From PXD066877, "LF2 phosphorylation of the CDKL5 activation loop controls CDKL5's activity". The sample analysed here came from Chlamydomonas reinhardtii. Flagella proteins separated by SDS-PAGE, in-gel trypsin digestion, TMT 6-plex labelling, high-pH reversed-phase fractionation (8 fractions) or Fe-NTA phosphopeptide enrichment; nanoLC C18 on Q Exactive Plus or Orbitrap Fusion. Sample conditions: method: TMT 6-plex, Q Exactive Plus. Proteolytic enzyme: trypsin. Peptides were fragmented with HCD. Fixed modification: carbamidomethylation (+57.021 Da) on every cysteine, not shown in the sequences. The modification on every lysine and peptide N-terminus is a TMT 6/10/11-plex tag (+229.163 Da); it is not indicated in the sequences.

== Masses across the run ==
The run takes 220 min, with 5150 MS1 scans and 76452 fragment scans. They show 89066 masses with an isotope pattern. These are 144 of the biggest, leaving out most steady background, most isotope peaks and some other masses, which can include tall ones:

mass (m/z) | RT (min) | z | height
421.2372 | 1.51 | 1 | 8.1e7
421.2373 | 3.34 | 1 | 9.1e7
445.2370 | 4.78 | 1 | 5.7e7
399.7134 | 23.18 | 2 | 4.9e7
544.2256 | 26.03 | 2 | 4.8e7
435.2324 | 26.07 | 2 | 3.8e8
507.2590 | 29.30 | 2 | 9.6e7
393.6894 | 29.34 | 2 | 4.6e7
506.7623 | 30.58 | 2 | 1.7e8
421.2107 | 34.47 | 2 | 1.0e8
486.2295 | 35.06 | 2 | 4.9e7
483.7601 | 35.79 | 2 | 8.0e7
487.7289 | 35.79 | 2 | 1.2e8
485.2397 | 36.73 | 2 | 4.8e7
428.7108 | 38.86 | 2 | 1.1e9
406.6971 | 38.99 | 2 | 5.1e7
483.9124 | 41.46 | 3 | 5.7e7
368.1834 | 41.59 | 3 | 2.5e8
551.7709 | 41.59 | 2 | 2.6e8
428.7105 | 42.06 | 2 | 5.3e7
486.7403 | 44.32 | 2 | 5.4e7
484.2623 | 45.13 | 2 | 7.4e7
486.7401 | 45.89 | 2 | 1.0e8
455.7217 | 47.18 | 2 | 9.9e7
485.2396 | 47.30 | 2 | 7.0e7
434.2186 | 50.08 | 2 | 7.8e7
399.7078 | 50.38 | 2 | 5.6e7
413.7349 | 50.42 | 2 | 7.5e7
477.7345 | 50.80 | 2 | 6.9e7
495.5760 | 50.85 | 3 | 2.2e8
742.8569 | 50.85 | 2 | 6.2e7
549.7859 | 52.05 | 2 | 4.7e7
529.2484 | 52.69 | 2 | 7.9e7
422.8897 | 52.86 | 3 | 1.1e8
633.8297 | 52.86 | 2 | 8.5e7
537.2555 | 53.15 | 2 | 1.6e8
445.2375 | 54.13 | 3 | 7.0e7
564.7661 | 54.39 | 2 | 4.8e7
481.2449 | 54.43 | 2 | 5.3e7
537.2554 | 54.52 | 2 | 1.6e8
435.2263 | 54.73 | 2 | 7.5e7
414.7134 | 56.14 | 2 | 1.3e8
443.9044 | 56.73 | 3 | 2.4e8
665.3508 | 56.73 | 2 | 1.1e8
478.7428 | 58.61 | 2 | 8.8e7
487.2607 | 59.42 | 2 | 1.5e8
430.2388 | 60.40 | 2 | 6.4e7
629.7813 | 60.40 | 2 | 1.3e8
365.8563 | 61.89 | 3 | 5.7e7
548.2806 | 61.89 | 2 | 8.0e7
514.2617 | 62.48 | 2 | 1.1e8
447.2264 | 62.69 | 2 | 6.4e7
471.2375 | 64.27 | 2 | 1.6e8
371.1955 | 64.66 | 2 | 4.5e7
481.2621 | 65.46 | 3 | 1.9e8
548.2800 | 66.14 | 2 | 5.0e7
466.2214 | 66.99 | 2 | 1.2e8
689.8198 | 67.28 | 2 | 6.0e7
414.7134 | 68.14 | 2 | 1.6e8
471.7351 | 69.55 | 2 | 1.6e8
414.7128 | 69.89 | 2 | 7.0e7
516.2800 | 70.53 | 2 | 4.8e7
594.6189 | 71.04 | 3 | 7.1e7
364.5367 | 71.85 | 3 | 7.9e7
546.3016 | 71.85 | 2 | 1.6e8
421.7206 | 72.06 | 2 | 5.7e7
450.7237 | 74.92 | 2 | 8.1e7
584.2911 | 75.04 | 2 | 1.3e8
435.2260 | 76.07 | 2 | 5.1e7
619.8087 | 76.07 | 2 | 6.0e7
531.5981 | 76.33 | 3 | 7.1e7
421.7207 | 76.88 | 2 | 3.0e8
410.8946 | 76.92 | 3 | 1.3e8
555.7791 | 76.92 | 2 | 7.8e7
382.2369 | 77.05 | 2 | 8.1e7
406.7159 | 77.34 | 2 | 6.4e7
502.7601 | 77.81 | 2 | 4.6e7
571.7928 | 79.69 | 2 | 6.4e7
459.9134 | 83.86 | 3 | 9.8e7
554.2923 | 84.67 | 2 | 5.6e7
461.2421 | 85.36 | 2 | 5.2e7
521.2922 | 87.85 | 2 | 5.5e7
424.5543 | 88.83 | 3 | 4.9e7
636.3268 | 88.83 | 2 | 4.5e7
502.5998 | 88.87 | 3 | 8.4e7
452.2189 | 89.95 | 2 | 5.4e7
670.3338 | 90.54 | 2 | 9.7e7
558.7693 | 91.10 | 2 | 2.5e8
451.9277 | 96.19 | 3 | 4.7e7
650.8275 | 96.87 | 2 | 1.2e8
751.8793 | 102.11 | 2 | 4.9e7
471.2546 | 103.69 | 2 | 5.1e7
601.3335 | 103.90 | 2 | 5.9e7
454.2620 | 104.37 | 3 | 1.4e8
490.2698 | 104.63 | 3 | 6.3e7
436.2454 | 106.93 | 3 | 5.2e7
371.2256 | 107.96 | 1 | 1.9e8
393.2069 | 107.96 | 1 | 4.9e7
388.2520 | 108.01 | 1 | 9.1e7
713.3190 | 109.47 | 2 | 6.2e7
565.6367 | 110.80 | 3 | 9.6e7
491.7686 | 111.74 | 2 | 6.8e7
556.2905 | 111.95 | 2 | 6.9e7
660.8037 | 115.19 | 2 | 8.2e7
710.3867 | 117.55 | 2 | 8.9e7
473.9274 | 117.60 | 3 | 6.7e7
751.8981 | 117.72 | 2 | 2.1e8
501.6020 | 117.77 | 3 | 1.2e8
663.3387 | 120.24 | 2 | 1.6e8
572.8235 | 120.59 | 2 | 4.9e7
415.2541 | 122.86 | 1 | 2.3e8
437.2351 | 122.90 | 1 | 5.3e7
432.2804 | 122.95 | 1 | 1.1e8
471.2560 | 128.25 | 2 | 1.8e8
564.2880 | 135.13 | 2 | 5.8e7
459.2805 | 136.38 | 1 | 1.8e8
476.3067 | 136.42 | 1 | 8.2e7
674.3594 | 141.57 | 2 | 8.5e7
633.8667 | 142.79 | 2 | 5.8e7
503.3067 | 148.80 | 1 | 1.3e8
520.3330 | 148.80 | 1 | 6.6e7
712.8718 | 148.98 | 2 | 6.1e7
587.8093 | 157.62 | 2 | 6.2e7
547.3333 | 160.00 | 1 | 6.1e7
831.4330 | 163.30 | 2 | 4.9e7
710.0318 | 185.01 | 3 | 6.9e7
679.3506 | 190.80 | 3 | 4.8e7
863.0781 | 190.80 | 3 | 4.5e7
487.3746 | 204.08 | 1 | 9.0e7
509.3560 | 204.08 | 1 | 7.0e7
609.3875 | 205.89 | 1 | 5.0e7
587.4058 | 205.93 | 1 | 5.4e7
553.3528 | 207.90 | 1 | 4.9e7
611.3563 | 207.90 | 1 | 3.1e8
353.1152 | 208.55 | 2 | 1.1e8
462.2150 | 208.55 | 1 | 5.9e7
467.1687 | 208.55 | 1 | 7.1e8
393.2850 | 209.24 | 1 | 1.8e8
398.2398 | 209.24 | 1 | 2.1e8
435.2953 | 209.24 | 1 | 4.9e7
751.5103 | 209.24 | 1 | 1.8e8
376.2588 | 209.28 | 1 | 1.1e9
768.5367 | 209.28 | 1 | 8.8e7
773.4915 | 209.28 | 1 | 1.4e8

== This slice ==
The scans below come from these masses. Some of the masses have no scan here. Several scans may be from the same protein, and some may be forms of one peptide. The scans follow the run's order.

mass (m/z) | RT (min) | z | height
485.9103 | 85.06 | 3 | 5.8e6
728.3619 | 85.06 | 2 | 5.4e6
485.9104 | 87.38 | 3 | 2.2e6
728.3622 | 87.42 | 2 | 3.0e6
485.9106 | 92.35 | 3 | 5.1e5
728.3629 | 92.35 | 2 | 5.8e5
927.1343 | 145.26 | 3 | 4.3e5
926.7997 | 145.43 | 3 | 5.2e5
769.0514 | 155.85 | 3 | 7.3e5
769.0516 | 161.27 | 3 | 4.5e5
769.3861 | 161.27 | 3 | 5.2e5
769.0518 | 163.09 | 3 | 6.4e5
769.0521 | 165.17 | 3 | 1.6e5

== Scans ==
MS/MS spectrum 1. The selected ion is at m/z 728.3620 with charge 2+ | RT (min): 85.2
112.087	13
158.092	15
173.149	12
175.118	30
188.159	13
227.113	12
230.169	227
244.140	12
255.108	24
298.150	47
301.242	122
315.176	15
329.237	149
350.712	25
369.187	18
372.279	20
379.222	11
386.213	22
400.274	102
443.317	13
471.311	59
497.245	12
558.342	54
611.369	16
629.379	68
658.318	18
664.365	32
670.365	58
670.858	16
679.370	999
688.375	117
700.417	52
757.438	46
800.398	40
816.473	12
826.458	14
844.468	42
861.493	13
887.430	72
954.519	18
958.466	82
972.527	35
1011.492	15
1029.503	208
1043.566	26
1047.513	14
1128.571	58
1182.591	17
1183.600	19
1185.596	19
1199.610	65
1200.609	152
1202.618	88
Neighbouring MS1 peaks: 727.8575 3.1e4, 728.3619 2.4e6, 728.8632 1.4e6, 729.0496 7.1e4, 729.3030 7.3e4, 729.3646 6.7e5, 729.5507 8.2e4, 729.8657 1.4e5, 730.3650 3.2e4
Annotation:
imm. R-NH3: 112.087
y1-NH3: 158.092
y1: 175.118
intact tag: 230.169
y2-H3PO4: 244.140
a1: 301.242
y3-H3PO4: 315.176
b1: 329.237
a2: 372.279
y4-H3PO4: 386.213
b2: 400.274
a3: 443.317
b3: 471.311
b4: 558.342
b5-H2O: 611.369
b5: 629.379
y7-H3PO4: 658.318
p-H3PO4++: 679.370
b6: 700.417
b7: 757.438
y9-H3PO4: 800.398
a8: 816.473
b8-H2O: 826.458
b8: 844.468
y10-H3PO4: 887.430
b9-H2O: 954.519
y11-H3PO4: 958.466
b9: 972.527
y12-H3PO4: 1029.503
b10: 1043.566
Rank 1: VAASAAGSQAAS(ph)R
P(correct): 99%

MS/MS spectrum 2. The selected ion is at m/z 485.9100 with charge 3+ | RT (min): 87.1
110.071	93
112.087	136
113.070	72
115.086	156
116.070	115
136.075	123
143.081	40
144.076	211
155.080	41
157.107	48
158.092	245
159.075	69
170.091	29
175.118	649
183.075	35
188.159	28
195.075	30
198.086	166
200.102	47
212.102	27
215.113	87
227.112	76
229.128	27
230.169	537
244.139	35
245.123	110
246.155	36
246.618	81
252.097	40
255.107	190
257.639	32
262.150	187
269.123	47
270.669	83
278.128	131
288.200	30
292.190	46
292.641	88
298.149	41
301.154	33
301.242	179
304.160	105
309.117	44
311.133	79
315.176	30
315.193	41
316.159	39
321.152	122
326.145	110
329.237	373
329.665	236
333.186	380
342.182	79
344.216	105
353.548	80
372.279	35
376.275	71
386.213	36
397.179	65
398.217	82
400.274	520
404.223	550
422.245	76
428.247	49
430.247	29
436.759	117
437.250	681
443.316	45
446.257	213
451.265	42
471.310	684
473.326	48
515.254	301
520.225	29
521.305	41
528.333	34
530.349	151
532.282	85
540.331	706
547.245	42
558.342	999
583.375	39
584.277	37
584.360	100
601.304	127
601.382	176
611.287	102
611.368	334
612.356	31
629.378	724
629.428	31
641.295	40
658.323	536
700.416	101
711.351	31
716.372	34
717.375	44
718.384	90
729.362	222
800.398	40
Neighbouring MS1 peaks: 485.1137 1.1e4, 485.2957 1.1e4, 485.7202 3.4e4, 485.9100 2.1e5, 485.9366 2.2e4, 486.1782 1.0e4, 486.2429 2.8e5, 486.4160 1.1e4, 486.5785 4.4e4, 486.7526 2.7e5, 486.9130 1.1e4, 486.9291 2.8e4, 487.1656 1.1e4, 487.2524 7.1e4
Same neutral mass as scan 1, in a different charge state, but 2 min later. A modification may sit on another residue here, which would move the fragments between the two sites. Recurring here: that scan's b1, b2, b3, b4, b5, b6 and y1.
Annotation:
imm. R-NH3: 112.087
internal AA-CO: 115.086
internal AA: 143.081
y1-H2O: 157.107
y1-NH3: 158.092
internal AS: 159.075
y1: 175.118
internal QA: 200.102
intact tag: 230.169
y2-H2O: 244.139
y2-NH3: 245.123
y5-H2O++: 257.639
y2: 262.150
y6-H3PO4++: 301.154
a1: 301.242
y3-H2O: 315.176
y3-NH3: 316.159
b1: 329.237
y7-H3PO4++: 329.665
y3: 333.186
a2: 372.279
y4-H2O: 386.213
b2: 400.274
y4: 404.223
a3: 443.316
b3: 471.310
y5-NH3: 515.254
a4: 530.349
y5: 532.282
b4-H2O: 540.331
b4: 558.342
y6-H3PO4: 601.304
a5: 601.382
b5-H2O: 611.368
b5: 629.378
y7-H3PO4: 658.323
b6: 700.416
y8-H3PO4: 729.362
y9-H3PO4: 800.398
Rank 1: VAASAAGS(ph)QAASR
P(correct): 99%

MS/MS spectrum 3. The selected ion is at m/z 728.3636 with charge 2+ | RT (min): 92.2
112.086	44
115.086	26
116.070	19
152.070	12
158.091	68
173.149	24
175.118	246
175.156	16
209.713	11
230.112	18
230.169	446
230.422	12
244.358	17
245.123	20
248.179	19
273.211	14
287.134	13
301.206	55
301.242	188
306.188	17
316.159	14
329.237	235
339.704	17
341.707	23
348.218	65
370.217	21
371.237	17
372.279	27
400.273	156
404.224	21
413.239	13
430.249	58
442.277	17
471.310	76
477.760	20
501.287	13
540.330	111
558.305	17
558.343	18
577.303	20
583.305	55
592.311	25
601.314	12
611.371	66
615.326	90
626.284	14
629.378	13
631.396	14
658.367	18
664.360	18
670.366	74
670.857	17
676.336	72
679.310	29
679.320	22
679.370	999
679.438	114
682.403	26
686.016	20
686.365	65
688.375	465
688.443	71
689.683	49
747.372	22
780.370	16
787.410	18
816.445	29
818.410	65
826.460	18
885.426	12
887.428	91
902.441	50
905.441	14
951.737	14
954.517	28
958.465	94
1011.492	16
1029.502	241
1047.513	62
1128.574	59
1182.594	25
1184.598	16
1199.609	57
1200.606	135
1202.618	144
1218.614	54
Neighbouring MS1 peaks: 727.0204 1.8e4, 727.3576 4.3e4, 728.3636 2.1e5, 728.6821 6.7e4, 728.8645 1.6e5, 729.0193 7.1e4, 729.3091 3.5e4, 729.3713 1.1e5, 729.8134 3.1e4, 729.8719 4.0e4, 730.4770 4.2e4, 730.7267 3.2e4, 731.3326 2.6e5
Same precursor as scan 1, but 7 min later. A modification may sit on another residue here, which would move the fragments between the two sites. Shared peaks include that scan's b1, b2, b3 and y1.
Annotation:
imm. R-NH3: 112.086
y1-NH3: 158.091
y1: 175.118
internal AAS: 230.112
intact tag: 230.169
y2-NH3: 245.123
internal SQA: 287.134
a1: 301.242
y3-NH3: 316.159
b1: 329.237
a2: 372.279
b2: 400.273
y4: 404.224
b3: 471.310
b4-H3PO4: 540.330
b5-H3PO4: 611.371
y7: 676.336
p-H3PO4++: 679.370
b6-H3PO4: 682.403
y8: 747.372
y9: 818.410
b8-H3PO4: 826.460
y10-H3PO4: 887.428
b9-H3PO4: 954.517
y11-H3PO4: 958.465
y12-H3PO4: 1029.502
Rank 1: VAAS(ph)AAGSQAASR
P(correct): 99%

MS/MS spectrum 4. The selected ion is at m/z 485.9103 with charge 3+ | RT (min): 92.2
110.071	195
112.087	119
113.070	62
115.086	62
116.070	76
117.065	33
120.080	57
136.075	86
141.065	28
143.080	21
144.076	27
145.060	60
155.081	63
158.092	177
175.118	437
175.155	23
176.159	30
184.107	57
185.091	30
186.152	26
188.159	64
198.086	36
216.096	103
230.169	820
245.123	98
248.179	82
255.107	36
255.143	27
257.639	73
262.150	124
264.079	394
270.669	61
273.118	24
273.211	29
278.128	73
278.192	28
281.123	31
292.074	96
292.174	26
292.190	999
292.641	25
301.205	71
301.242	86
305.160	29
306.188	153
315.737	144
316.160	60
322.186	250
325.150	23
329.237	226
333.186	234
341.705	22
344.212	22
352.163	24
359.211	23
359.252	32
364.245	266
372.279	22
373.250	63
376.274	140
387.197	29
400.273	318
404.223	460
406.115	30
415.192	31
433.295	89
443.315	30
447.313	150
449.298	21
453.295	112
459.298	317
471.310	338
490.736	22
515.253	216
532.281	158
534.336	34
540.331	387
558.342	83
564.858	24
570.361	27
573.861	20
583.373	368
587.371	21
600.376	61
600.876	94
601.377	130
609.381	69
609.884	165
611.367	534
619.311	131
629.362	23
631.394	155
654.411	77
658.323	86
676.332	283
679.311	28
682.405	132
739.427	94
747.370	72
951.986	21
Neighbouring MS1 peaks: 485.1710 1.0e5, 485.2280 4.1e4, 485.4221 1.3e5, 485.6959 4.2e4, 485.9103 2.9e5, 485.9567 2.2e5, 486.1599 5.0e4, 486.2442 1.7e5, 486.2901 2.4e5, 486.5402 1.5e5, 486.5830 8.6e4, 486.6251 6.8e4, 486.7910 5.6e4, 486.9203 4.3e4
The same neutral mass as scan 1, at another charge, but 7 min later. A modification may sit on another residue here, which would move the fragments between the two sites. Shared peaks include scan 1's b1, b2, b3 and y1.
Annotation:
imm. R-NH3: 112.087
internal AA-CO: 115.086
internal GS-CO: 117.065
internal AA: 143.080
internal GS: 145.060
y1-NH3: 158.092
y1: 175.118
internal SQ-H2O: 198.086
internal SQ: 216.096
intact tag: 230.169
y2-NH3: 245.123
internal GSQ-H2O: 255.107
y5-H2O++: 257.639
y2: 262.150
internal GSQ: 273.118
a1: 301.242
y3-NH3: 316.160
b1: 329.237
y3: 333.186
a2: 372.279
y4-NH3: 387.197
b2: 400.273
y4: 404.223
a3: 443.315
b3-H2O: 453.295
b3: 471.310
y5-NH3: 515.253
y5: 532.281
b4-H3PO4: 540.331
b5-H3PO4: 611.367
y6: 619.311
y7-H2O: 658.323
y7: 676.332
b6-H3PO4: 682.405
b7-H3PO4: 739.427
y8: 747.370
Rank 1: VAAS(ph)AAGSQAASR
P(correct): 99%

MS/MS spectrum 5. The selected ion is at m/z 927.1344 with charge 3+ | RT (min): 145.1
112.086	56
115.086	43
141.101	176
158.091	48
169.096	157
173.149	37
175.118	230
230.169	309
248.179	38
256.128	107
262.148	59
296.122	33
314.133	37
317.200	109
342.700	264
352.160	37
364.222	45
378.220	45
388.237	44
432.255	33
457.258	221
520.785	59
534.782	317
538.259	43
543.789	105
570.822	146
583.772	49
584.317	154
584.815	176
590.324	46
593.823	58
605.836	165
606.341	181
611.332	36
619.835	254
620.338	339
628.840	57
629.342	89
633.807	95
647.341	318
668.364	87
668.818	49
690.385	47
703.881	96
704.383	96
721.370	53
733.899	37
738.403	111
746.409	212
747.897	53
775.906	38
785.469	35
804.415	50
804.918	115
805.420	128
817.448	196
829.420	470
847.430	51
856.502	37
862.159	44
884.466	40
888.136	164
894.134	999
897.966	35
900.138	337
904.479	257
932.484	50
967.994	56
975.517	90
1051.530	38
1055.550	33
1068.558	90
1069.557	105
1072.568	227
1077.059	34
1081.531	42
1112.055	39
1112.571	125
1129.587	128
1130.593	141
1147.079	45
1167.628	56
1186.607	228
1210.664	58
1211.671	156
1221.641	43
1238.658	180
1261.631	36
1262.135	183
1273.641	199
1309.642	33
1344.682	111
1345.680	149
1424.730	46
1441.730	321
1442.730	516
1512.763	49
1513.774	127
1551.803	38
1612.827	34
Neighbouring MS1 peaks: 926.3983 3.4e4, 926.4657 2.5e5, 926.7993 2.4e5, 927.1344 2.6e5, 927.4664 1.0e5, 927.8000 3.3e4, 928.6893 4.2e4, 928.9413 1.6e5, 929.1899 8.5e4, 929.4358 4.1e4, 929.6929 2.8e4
Annotation:
imm. R-NH3: 112.086
internal AP-CO: 141.101
y1-NH3: 158.091
internal AP: 169.096
y1: 175.118
intact tag: 230.169
internal APS: 256.128
y2: 262.148
internal PSE-H2O: 296.122
internal PSE: 314.133
b1: 317.200
b5-H3PO4++: 342.700
b6-H3PO4++: 378.220
b2: 388.237
y4: 432.255
b3-H3PO4: 457.258
b9-H3PO4++: 534.782
b9++: 583.772
b10-H3PO4++: 584.317
b10-H3PO4++ isotope: 584.815
y6: 590.324
b11-H3PO4++: 619.835
b11-H3PO4++ isotope: 620.338
y7: 647.341
b12-H3PO4++: 668.364
b11++: 668.818
b13-H3PO4++: 703.881
b13-H3PO4++ isotope: 704.383
y17++: 721.370
y8: 746.409
b15-H3PO4++: 775.906
b16-H3PO4++: 804.415
b16-H3PO4++ isotope: 804.918
b16-H3PO4++ 2nd isotope: 805.420
y9: 817.448
y10: 904.479
y11: 975.517
y12-NH3: 1055.550
b9-H3PO4: 1068.558
b9-H3PO4 isotope: 1069.557
y12: 1072.568
y13-NH3: 1112.571
y13: 1129.587
y13 isotope: 1130.593
b10-H3PO4: 1167.628
y14: 1186.607
b11-H3PO4: 1238.658
y15: 1273.641
y16: 1344.682
y16 isotope: 1345.680
y17: 1441.730
y17 isotope: 1442.730
y18: 1512.763
y18 isotope: 1513.774
Rank 1: SAS(ph)ARAPSEVAPASGGPASAVGSAAVSR picked at isotope +2
P(correct): 98%

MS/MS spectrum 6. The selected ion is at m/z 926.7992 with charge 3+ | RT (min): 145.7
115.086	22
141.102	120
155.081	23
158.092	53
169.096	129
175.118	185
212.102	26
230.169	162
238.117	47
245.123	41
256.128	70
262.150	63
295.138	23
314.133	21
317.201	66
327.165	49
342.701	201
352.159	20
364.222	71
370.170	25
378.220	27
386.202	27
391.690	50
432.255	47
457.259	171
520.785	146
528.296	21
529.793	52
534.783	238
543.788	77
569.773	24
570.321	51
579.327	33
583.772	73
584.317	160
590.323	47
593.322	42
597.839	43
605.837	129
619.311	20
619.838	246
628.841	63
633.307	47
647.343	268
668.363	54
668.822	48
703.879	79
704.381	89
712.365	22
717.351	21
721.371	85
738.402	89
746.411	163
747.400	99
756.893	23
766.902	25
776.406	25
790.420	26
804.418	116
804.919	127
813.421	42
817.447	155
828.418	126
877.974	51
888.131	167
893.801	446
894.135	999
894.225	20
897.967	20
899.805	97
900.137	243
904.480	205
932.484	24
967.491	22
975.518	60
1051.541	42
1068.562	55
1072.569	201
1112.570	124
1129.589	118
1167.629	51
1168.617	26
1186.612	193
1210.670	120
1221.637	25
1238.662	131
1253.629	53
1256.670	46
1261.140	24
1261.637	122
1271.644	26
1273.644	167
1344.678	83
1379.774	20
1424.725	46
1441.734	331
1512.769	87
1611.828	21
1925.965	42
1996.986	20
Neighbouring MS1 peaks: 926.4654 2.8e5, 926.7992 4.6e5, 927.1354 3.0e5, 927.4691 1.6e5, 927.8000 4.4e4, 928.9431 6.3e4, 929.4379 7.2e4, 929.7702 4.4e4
Annotation:
internal AP-CO: 141.102
internal GP: 155.081
y1-NH3: 158.092
internal AP: 169.096
y1: 175.118
internal GGP: 212.102
intact tag: 230.169
internal APS-H2O: 238.117
y2-NH3: 245.123
internal APS: 256.128
y2: 262.150
internal PSE: 314.133
b1: 317.201
internal APAS: 327.165
b5-H3PO4++: 342.701
internal PASGG: 370.170
b6-H3PO4++: 378.220
b5++: 391.690
y4: 432.255
b3-H3PO4: 457.259
b4-H3PO4: 528.296
b9-H3PO4++: 534.783
b9++: 583.772
b10-H3PO4++: 584.317
y6: 590.323
b11-H3PO4++: 619.838
b10++: 633.307
y7: 647.343
b12-H3PO4++: 668.363
b11++: 668.822
b13-H3PO4++: 703.879
b13-H3PO4++ isotope: 704.381
y17-H2O++: 712.365
b12++: 717.351
y17++: 721.371
y8: 746.411
b14-H3PO4++: 747.400
y18++: 756.893
b16-H3PO4++: 804.418
b16-H3PO4++ isotope: 804.919
y9: 817.447
p-H3PO4+++: 893.801
p-H3PO4+++ isotope: 894.135
y10: 904.480
b20-H3PO4++: 967.491
y11: 975.518
b9-H3PO4: 1068.562
y12: 1072.569
y13-NH3: 1112.570
y13: 1129.589
b10-H3PO4: 1167.629
y14: 1186.612
b11-H3PO4: 1238.662
y15: 1273.644
y16: 1344.678
y17: 1441.734
y18: 1512.769
y19: 1611.828
Rank 1: SAS(ph)ARAPSEVAPASGGPASAVGSAAVSR picked at isotope +1
P(correct): 90%
Competing matches: S(ph)ASARAPSEVAPASGGPASAVGSAAVSR picked at isotope +1, probability 5%

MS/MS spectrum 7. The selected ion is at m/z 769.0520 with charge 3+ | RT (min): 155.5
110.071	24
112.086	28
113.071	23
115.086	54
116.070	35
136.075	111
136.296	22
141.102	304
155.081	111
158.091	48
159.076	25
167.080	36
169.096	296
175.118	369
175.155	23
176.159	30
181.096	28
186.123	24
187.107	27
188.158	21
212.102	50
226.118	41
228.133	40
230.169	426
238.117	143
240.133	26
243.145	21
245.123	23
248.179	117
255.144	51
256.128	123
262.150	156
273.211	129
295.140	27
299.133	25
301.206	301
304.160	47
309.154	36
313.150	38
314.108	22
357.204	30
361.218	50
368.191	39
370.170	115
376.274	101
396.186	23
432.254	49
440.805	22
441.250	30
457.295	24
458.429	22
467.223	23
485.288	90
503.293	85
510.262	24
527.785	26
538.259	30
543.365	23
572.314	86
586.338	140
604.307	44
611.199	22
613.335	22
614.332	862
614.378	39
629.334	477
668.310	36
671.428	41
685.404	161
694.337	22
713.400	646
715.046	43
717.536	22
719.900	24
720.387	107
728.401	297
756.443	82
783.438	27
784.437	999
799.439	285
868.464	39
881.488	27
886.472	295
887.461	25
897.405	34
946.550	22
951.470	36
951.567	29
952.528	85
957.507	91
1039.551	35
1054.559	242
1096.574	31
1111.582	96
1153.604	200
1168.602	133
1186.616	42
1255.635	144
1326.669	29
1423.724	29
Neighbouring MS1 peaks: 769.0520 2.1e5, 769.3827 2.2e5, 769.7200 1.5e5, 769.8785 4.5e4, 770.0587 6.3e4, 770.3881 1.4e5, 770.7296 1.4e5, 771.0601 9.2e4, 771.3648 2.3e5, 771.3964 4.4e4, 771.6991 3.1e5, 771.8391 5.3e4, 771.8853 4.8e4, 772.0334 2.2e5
Annotation:
imm. R-NH3: 112.086
internal AP-CO: 141.102
internal GP: 155.081
y1-NH3: 158.091
internal AS: 159.076
internal AP: 169.096
y1: 175.118
internal VS: 187.107
internal GGP: 212.102
internal GPA: 226.118
internal AVG: 228.133
intact tag: 230.169
internal PAS-H2O: 238.117
internal APA: 240.133
y5-H2O++: 243.145
y2-NH3: 245.123
internal PAS: 256.128
y2: 262.150
a1: 273.211
internal SGGP: 299.133
b1: 301.206
internal PASG: 313.150
y3: 361.218
internal PASGG: 370.170
y4: 432.254
a3: 457.295
internal PASGGP: 467.223
b3: 485.288
y5: 503.293
y12-H3PO4++: 527.785
y6-H3PO4: 572.314
a4: 586.338
b4: 614.332
y7-H3PO4: 629.334
y15-H2O++: 668.310
a5: 685.404
b5: 713.400
y8-H3PO4: 728.401
a6: 756.443
b6: 784.437
y9-H3PO4: 799.439
b7: 881.488
y10-H3PO4: 886.472
y9: 897.405
b8: 952.528
y11-H3PO4: 957.507
b9: 1039.551
y12-H3PO4: 1054.559
b10: 1096.574
y13-H3PO4: 1111.582
b11: 1153.604
y14-H3PO4: 1168.602
y15-H3PO4: 1255.635
y16-H3PO4: 1326.669
y17-H3PO4: 1423.724
Rank 1: APSEVAPASGGPASAVGS(ph)AAVSR
P(correct): 99%

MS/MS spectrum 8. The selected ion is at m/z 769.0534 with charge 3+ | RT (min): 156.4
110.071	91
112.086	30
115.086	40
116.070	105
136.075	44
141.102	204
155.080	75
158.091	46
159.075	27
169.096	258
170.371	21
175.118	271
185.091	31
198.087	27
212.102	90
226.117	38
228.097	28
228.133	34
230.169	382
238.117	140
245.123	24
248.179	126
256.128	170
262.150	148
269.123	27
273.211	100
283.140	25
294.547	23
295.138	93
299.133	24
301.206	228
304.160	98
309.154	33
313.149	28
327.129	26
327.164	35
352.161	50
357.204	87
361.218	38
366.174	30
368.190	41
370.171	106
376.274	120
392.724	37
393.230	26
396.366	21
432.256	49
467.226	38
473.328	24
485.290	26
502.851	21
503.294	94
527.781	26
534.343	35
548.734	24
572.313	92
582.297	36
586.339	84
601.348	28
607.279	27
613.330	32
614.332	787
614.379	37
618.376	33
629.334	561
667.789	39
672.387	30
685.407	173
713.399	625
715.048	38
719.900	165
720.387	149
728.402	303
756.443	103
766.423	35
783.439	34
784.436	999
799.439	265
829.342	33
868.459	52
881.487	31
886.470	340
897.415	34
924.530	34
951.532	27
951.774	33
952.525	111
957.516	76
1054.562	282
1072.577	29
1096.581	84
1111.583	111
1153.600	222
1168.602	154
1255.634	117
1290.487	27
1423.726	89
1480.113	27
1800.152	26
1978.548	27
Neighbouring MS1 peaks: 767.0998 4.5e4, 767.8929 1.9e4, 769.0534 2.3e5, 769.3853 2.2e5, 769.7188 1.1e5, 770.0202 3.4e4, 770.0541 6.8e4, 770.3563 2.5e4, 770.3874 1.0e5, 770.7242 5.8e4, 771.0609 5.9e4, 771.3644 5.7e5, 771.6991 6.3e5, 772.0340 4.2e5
The same precursor as scan 7. The peaks in common include that scan's b10, b11, y1, y2, y3, y4, y5 and y9.
Annotation:
imm. R-NH3: 112.086
internal AP-CO: 141.102
internal GP: 155.080
y1-NH3: 158.091
internal AS: 159.075
internal AP: 169.096
y1: 175.118
internal PS: 185.091
internal GGP: 212.102
internal GPA: 226.117
internal AVG: 228.133
intact tag: 230.169
internal PAS-H2O: 238.117
y2-NH3: 245.123
internal PAS: 256.128
y2: 262.150
a1: 273.211
internal GGPA: 283.140
internal SGGP: 299.133
b1: 301.206
internal PASG: 313.149
internal APAS: 327.164
y3: 361.218
internal PASGG: 370.171
y4: 432.256
internal PASGGP: 467.226
b3: 485.290
y5: 503.294
y12-H3PO4++: 527.781
y6-H3PO4: 572.313
a4: 586.339
b4: 614.332
y7-H3PO4: 629.334
a5: 685.407
b5: 713.399
y8-H3PO4: 728.402
a6: 756.443
b6-H2O: 766.423
b6: 784.436
y9-H3PO4: 799.439
b7: 881.487
y10-H3PO4: 886.470
y9: 897.415
a8: 924.530
b8: 952.525
y12-H3PO4: 1054.562
b10: 1096.581
y13-H3PO4: 1111.583
b11: 1153.600
y14-H3PO4: 1168.602
y15-H3PO4: 1255.634
y17-H3PO4: 1423.726
Rank 1: APSEVAPASGGPASAVGS(ph)AAVSR
P(correct): 99%

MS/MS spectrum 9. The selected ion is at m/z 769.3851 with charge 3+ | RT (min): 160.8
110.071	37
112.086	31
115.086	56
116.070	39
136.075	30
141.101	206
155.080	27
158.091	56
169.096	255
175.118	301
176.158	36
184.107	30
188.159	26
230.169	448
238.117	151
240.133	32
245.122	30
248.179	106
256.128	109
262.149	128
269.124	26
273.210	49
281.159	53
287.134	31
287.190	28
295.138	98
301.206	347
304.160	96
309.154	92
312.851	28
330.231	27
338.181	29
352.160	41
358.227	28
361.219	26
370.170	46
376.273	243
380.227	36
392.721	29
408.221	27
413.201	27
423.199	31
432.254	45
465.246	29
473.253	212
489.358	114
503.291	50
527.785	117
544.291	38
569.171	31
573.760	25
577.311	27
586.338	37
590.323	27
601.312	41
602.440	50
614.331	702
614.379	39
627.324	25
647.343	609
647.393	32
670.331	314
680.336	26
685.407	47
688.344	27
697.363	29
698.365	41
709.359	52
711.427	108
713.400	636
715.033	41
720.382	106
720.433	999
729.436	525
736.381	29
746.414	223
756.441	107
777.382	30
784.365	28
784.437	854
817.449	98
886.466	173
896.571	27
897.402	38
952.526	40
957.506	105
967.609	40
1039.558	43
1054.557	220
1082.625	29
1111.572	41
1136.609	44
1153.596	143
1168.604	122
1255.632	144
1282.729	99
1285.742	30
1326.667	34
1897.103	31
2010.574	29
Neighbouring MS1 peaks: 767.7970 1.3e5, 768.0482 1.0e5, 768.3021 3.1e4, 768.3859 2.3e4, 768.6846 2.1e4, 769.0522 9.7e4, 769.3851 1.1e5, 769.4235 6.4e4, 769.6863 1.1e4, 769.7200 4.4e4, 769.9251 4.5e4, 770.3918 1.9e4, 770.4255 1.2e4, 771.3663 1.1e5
Annotation:
imm. R-NH3: 112.086
internal AP-CO: 141.101
internal GP: 155.080
y1-NH3: 158.091
internal AP: 169.096
y1: 175.118
intact tag: 230.169
internal PAS-H2O: 238.117
internal APA: 240.133
y2-NH3: 245.122
internal PAS: 256.128
y2: 262.149
a1: 273.210
internal GSAA: 287.134
b1: 301.206
y3: 361.219
internal PASGG: 370.170
internal PSEV: 413.201
y4: 432.254
y5: 503.291
y12-H3PO4++: 527.785
a4: 586.338
y6: 590.323
b4: 614.331
y7: 647.343
a5: 685.407
b5: 713.400
y8: 746.414
a6: 756.441
b6: 784.437
y9: 817.449
y10-H3PO4: 886.466
b8: 952.526
y11-H3PO4: 957.506
b9: 1039.558
y12-H3PO4: 1054.557
y13-H3PO4: 1111.572
b11: 1153.596
y14-H3PO4: 1168.604
y15-H3PO4: 1255.632
y16-H3PO4: 1326.667
Rank 1: APSEVAPASGGPAS(ph)AVGSAAVSR picked at isotope +1
P(correct): 99%

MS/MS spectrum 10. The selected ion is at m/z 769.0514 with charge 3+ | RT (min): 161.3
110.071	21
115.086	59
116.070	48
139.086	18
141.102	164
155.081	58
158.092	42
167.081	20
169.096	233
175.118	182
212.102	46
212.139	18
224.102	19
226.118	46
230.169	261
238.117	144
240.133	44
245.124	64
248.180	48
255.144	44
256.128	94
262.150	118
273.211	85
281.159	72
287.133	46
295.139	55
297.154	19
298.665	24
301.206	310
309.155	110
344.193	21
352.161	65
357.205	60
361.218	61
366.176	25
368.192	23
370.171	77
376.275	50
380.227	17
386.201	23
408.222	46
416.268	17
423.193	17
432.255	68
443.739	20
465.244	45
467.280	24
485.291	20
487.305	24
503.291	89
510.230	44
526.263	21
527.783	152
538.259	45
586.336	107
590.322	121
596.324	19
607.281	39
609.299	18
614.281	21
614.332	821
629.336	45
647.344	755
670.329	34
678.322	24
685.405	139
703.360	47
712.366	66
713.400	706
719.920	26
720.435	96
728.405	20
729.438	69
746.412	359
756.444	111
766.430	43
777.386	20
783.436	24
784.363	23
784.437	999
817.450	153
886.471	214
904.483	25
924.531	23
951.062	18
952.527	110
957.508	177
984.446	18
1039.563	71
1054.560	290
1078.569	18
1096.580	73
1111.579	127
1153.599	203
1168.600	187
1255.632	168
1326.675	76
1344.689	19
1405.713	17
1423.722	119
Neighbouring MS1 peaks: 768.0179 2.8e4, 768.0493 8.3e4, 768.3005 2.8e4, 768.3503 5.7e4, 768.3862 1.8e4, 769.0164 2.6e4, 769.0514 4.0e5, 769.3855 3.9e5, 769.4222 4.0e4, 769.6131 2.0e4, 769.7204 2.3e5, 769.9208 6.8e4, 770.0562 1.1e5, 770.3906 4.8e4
The same precursor as scan 7, but 6 min later. A modification may sit on another residue here, which would move the fragments between the two sites. Recurring here: scan 7's b9, b10, b11, y1, y2, y3, y4 and y5.
Annotation:
internal AP-CO: 141.102
internal GP: 155.081
y1-NH3: 158.092
internal AP: 169.096
y1: 175.118
internal GGP: 212.102
internal GPA: 226.118
intact tag: 230.169
internal PAS-H2O: 238.117
internal APA: 240.133
y2-NH3: 245.124
internal PAS: 256.128
y2: 262.150
a1: 273.211
internal GSAA: 287.133
b1: 301.206
y3-NH3: 344.193
y3: 361.218
internal PASGG: 370.171
y4: 432.255
y10-H3PO4++: 443.739
b3-H2O: 467.280
b3: 485.291
y5: 503.291
y12-H3PO4++: 527.783
a4: 586.336
y6: 590.322
b4-H2O: 596.324
b4: 614.332
y7-H2O: 629.336
y7: 647.344
a5: 685.405
y17-H3PO4++: 712.366
b5: 713.400
y8-H2O: 728.405
y8: 746.412
a6: 756.444
b6-H2O: 766.430
b6: 784.437
y9: 817.450
y10-H3PO4: 886.471
a8: 924.531
b8: 952.527
y11-H3PO4: 957.508
y10: 984.446
b9: 1039.563
y12-H3PO4: 1054.560
b10-H2O: 1078.569
b10: 1096.580
y13-H3PO4: 1111.579
b11: 1153.599
y14-H3PO4: 1168.600
y15-H3PO4: 1255.632
y16-H3PO4: 1326.675
y17-H3PO4: 1423.722
Rank 1: APSEVAPASGGPAS(ph)AVGSAAVSR
P(correct): 99%

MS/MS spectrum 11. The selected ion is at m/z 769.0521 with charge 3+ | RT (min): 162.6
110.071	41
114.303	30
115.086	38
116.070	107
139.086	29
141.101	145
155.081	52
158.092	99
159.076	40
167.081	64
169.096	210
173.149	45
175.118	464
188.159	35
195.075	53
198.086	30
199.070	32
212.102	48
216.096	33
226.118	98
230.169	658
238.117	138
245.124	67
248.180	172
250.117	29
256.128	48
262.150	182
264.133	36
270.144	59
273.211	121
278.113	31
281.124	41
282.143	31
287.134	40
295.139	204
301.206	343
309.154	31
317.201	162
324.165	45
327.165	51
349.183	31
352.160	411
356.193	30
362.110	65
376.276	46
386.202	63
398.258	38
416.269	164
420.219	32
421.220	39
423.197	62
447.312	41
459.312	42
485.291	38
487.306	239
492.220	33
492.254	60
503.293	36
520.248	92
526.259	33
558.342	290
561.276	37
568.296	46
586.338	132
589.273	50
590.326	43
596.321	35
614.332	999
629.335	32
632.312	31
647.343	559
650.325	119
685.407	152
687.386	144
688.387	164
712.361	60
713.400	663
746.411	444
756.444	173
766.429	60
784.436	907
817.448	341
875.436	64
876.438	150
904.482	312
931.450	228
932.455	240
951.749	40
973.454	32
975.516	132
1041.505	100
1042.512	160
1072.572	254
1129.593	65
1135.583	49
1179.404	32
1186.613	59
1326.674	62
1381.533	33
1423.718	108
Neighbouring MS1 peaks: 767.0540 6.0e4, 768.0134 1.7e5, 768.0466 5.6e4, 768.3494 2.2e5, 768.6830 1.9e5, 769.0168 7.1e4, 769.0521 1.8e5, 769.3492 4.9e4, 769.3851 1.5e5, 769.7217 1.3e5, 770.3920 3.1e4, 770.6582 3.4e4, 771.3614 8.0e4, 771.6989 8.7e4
Same precursor as scan 7, but 7 min later. A modification may sit on another residue here, which would move the fragments between the two sites. Shared peaks include that scan's b1, b3, b4, b5, b6, y1, y2 and y5.
Annotation:
internal AP-CO: 141.101
internal GP: 155.081
y1-NH3: 158.092
internal AS: 159.076
internal AP: 169.096
y1: 175.118
internal GSA-H2O: 198.086
internal GGP: 212.102
internal GSA: 216.096
internal GPA: 226.118
intact tag: 230.169
internal PAS-H2O: 238.117
y2-NH3: 245.124
internal PAS: 256.128
y2: 262.150
a1: 273.211
internal GSAA: 287.134
b1: 301.206
internal PASA: 327.165
b2: 398.258
b3: 485.291
y5: 503.293
a4: 586.338
y6: 590.326
b4-H2O: 596.321
b4: 614.332
y7-H2O: 629.335
y7: 647.343
a5: 685.407
y17-H3PO4++: 712.361
b5: 713.400
y8: 746.411
a6: 756.444
b6-H2O: 766.429
b6: 784.436
y9: 817.448
y10: 904.482
y11: 975.516
y12: 1072.572
y13: 1129.593
b11-H3PO4: 1135.583
y14: 1186.613
y16-H3PO4: 1326.674
y17-H3PO4: 1423.718
Rank 1: APSEVAPAS(ph)GGPASAVGSAAVSR
P(correct): 99%

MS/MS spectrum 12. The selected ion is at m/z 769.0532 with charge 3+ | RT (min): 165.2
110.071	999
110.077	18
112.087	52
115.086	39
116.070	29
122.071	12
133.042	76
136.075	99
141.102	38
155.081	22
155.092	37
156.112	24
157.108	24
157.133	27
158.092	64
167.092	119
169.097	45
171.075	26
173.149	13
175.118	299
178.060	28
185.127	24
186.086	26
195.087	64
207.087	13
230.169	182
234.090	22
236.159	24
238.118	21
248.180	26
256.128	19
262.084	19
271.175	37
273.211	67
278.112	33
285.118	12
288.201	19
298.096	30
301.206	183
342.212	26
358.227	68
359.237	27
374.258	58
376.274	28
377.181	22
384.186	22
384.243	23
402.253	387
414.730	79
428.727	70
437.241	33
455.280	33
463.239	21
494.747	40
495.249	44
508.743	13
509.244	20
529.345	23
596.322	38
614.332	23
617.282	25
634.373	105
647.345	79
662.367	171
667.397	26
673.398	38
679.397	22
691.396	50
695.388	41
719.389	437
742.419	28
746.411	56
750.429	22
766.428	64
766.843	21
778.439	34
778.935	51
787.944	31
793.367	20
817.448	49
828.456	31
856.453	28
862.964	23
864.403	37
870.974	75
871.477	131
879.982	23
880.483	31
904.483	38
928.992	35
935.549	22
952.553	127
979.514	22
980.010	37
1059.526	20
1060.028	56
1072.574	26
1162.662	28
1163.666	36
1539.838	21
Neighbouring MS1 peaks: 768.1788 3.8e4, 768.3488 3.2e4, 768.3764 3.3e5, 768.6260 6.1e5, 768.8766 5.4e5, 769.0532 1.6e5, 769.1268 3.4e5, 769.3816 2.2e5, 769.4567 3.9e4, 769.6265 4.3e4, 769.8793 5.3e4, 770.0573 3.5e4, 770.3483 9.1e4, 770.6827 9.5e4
Same precursor as scan 11, but 3 min later. A modification may sit on another residue here, which would move the fragments between the two sites. Recurring here: that scan's b1, y1, y7, y8, y9, y10 and y12.
Annotation:
imm. R-NH3: 112.087
y1-H2O: 157.108
y1-NH3: 158.092
y1: 175.118
intact tag: 230.169
a1: 273.211
b1: 301.206
b4-H3PO4: 596.322
y7: 647.345
b5-H3PO4: 695.388
y8: 746.411
b6-H3PO4: 766.428
b5: 793.367
y9: 817.448
b6: 864.403
y10: 904.483
y12: 1072.574
Rank 1: APS(ph)EVAPASGGPASAVGSAAVSR
P(correct): 90%

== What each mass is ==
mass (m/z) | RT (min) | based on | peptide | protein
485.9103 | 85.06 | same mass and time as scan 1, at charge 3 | VAASAAGSQAAS(ph)R | Uncharacterized protein (A0A2K3E5Z8)
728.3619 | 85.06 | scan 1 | VAASAAGSQAAS(ph)R | Uncharacterized protein (A0A2K3E5Z8)
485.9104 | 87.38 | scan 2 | VAASAAGS(ph)QAASR | Uncharacterized protein (A0A2K3E5Z8)
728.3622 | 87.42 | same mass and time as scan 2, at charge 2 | VAASAAGS(ph)QAASR | Uncharacterized protein (A0A2K3E5Z8)
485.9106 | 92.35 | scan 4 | VAAS(ph)AAGSQAASR | Uncharacterized protein (A0A2K3E5Z8)
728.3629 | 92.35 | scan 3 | VAAS(ph)AAGSQAASR | Uncharacterized protein (A0A2K3E5Z8)
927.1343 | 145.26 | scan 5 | SAS(ph)ARAPSEVAPASGGPASAVGSAAVSR picked at isotope +2 | Uncharacterized protein (A0A2K3E5Z8)
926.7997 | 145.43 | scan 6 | SAS(ph)ARAPSEVAPASGGPASAVGSAAVSR picked at isotope +1 (site uncertain) | Uncharacterized protein (A0A2K3E5Z8)
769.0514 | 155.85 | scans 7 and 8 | APSEVAPASGGPASAVGS(ph)AAVSR | Uncharacterized protein (A0A2K3E5Z8)
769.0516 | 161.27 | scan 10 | APSEVAPASGGPAS(ph)AVGSAAVSR | Uncharacterized protein (A0A2K3E5Z8)
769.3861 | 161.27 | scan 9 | APSEVAPASGGPAS(ph)AVGSAAVSR picked at isotope +1 | Uncharacterized protein (A0A2K3E5Z8)
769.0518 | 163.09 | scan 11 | APSEVAPAS(ph)GGPASAVGSAAVSR | Uncharacterized protein (A0A2K3E5Z8)
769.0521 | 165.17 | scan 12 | APS(ph)EVAPASGGPASAVGSAAVSR | Uncharacterized protein (A0A2K3E5Z8)

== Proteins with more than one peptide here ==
- Scans 1, 2, 3, 4, 5, 6, 7, 8, 9, 10, 11 and 12: 3 peptides of Uncharacterized protein (CHLRE_01g019900v5, A0A2K3E5Z8). These scans cover residues 288-328 of its 799 residues.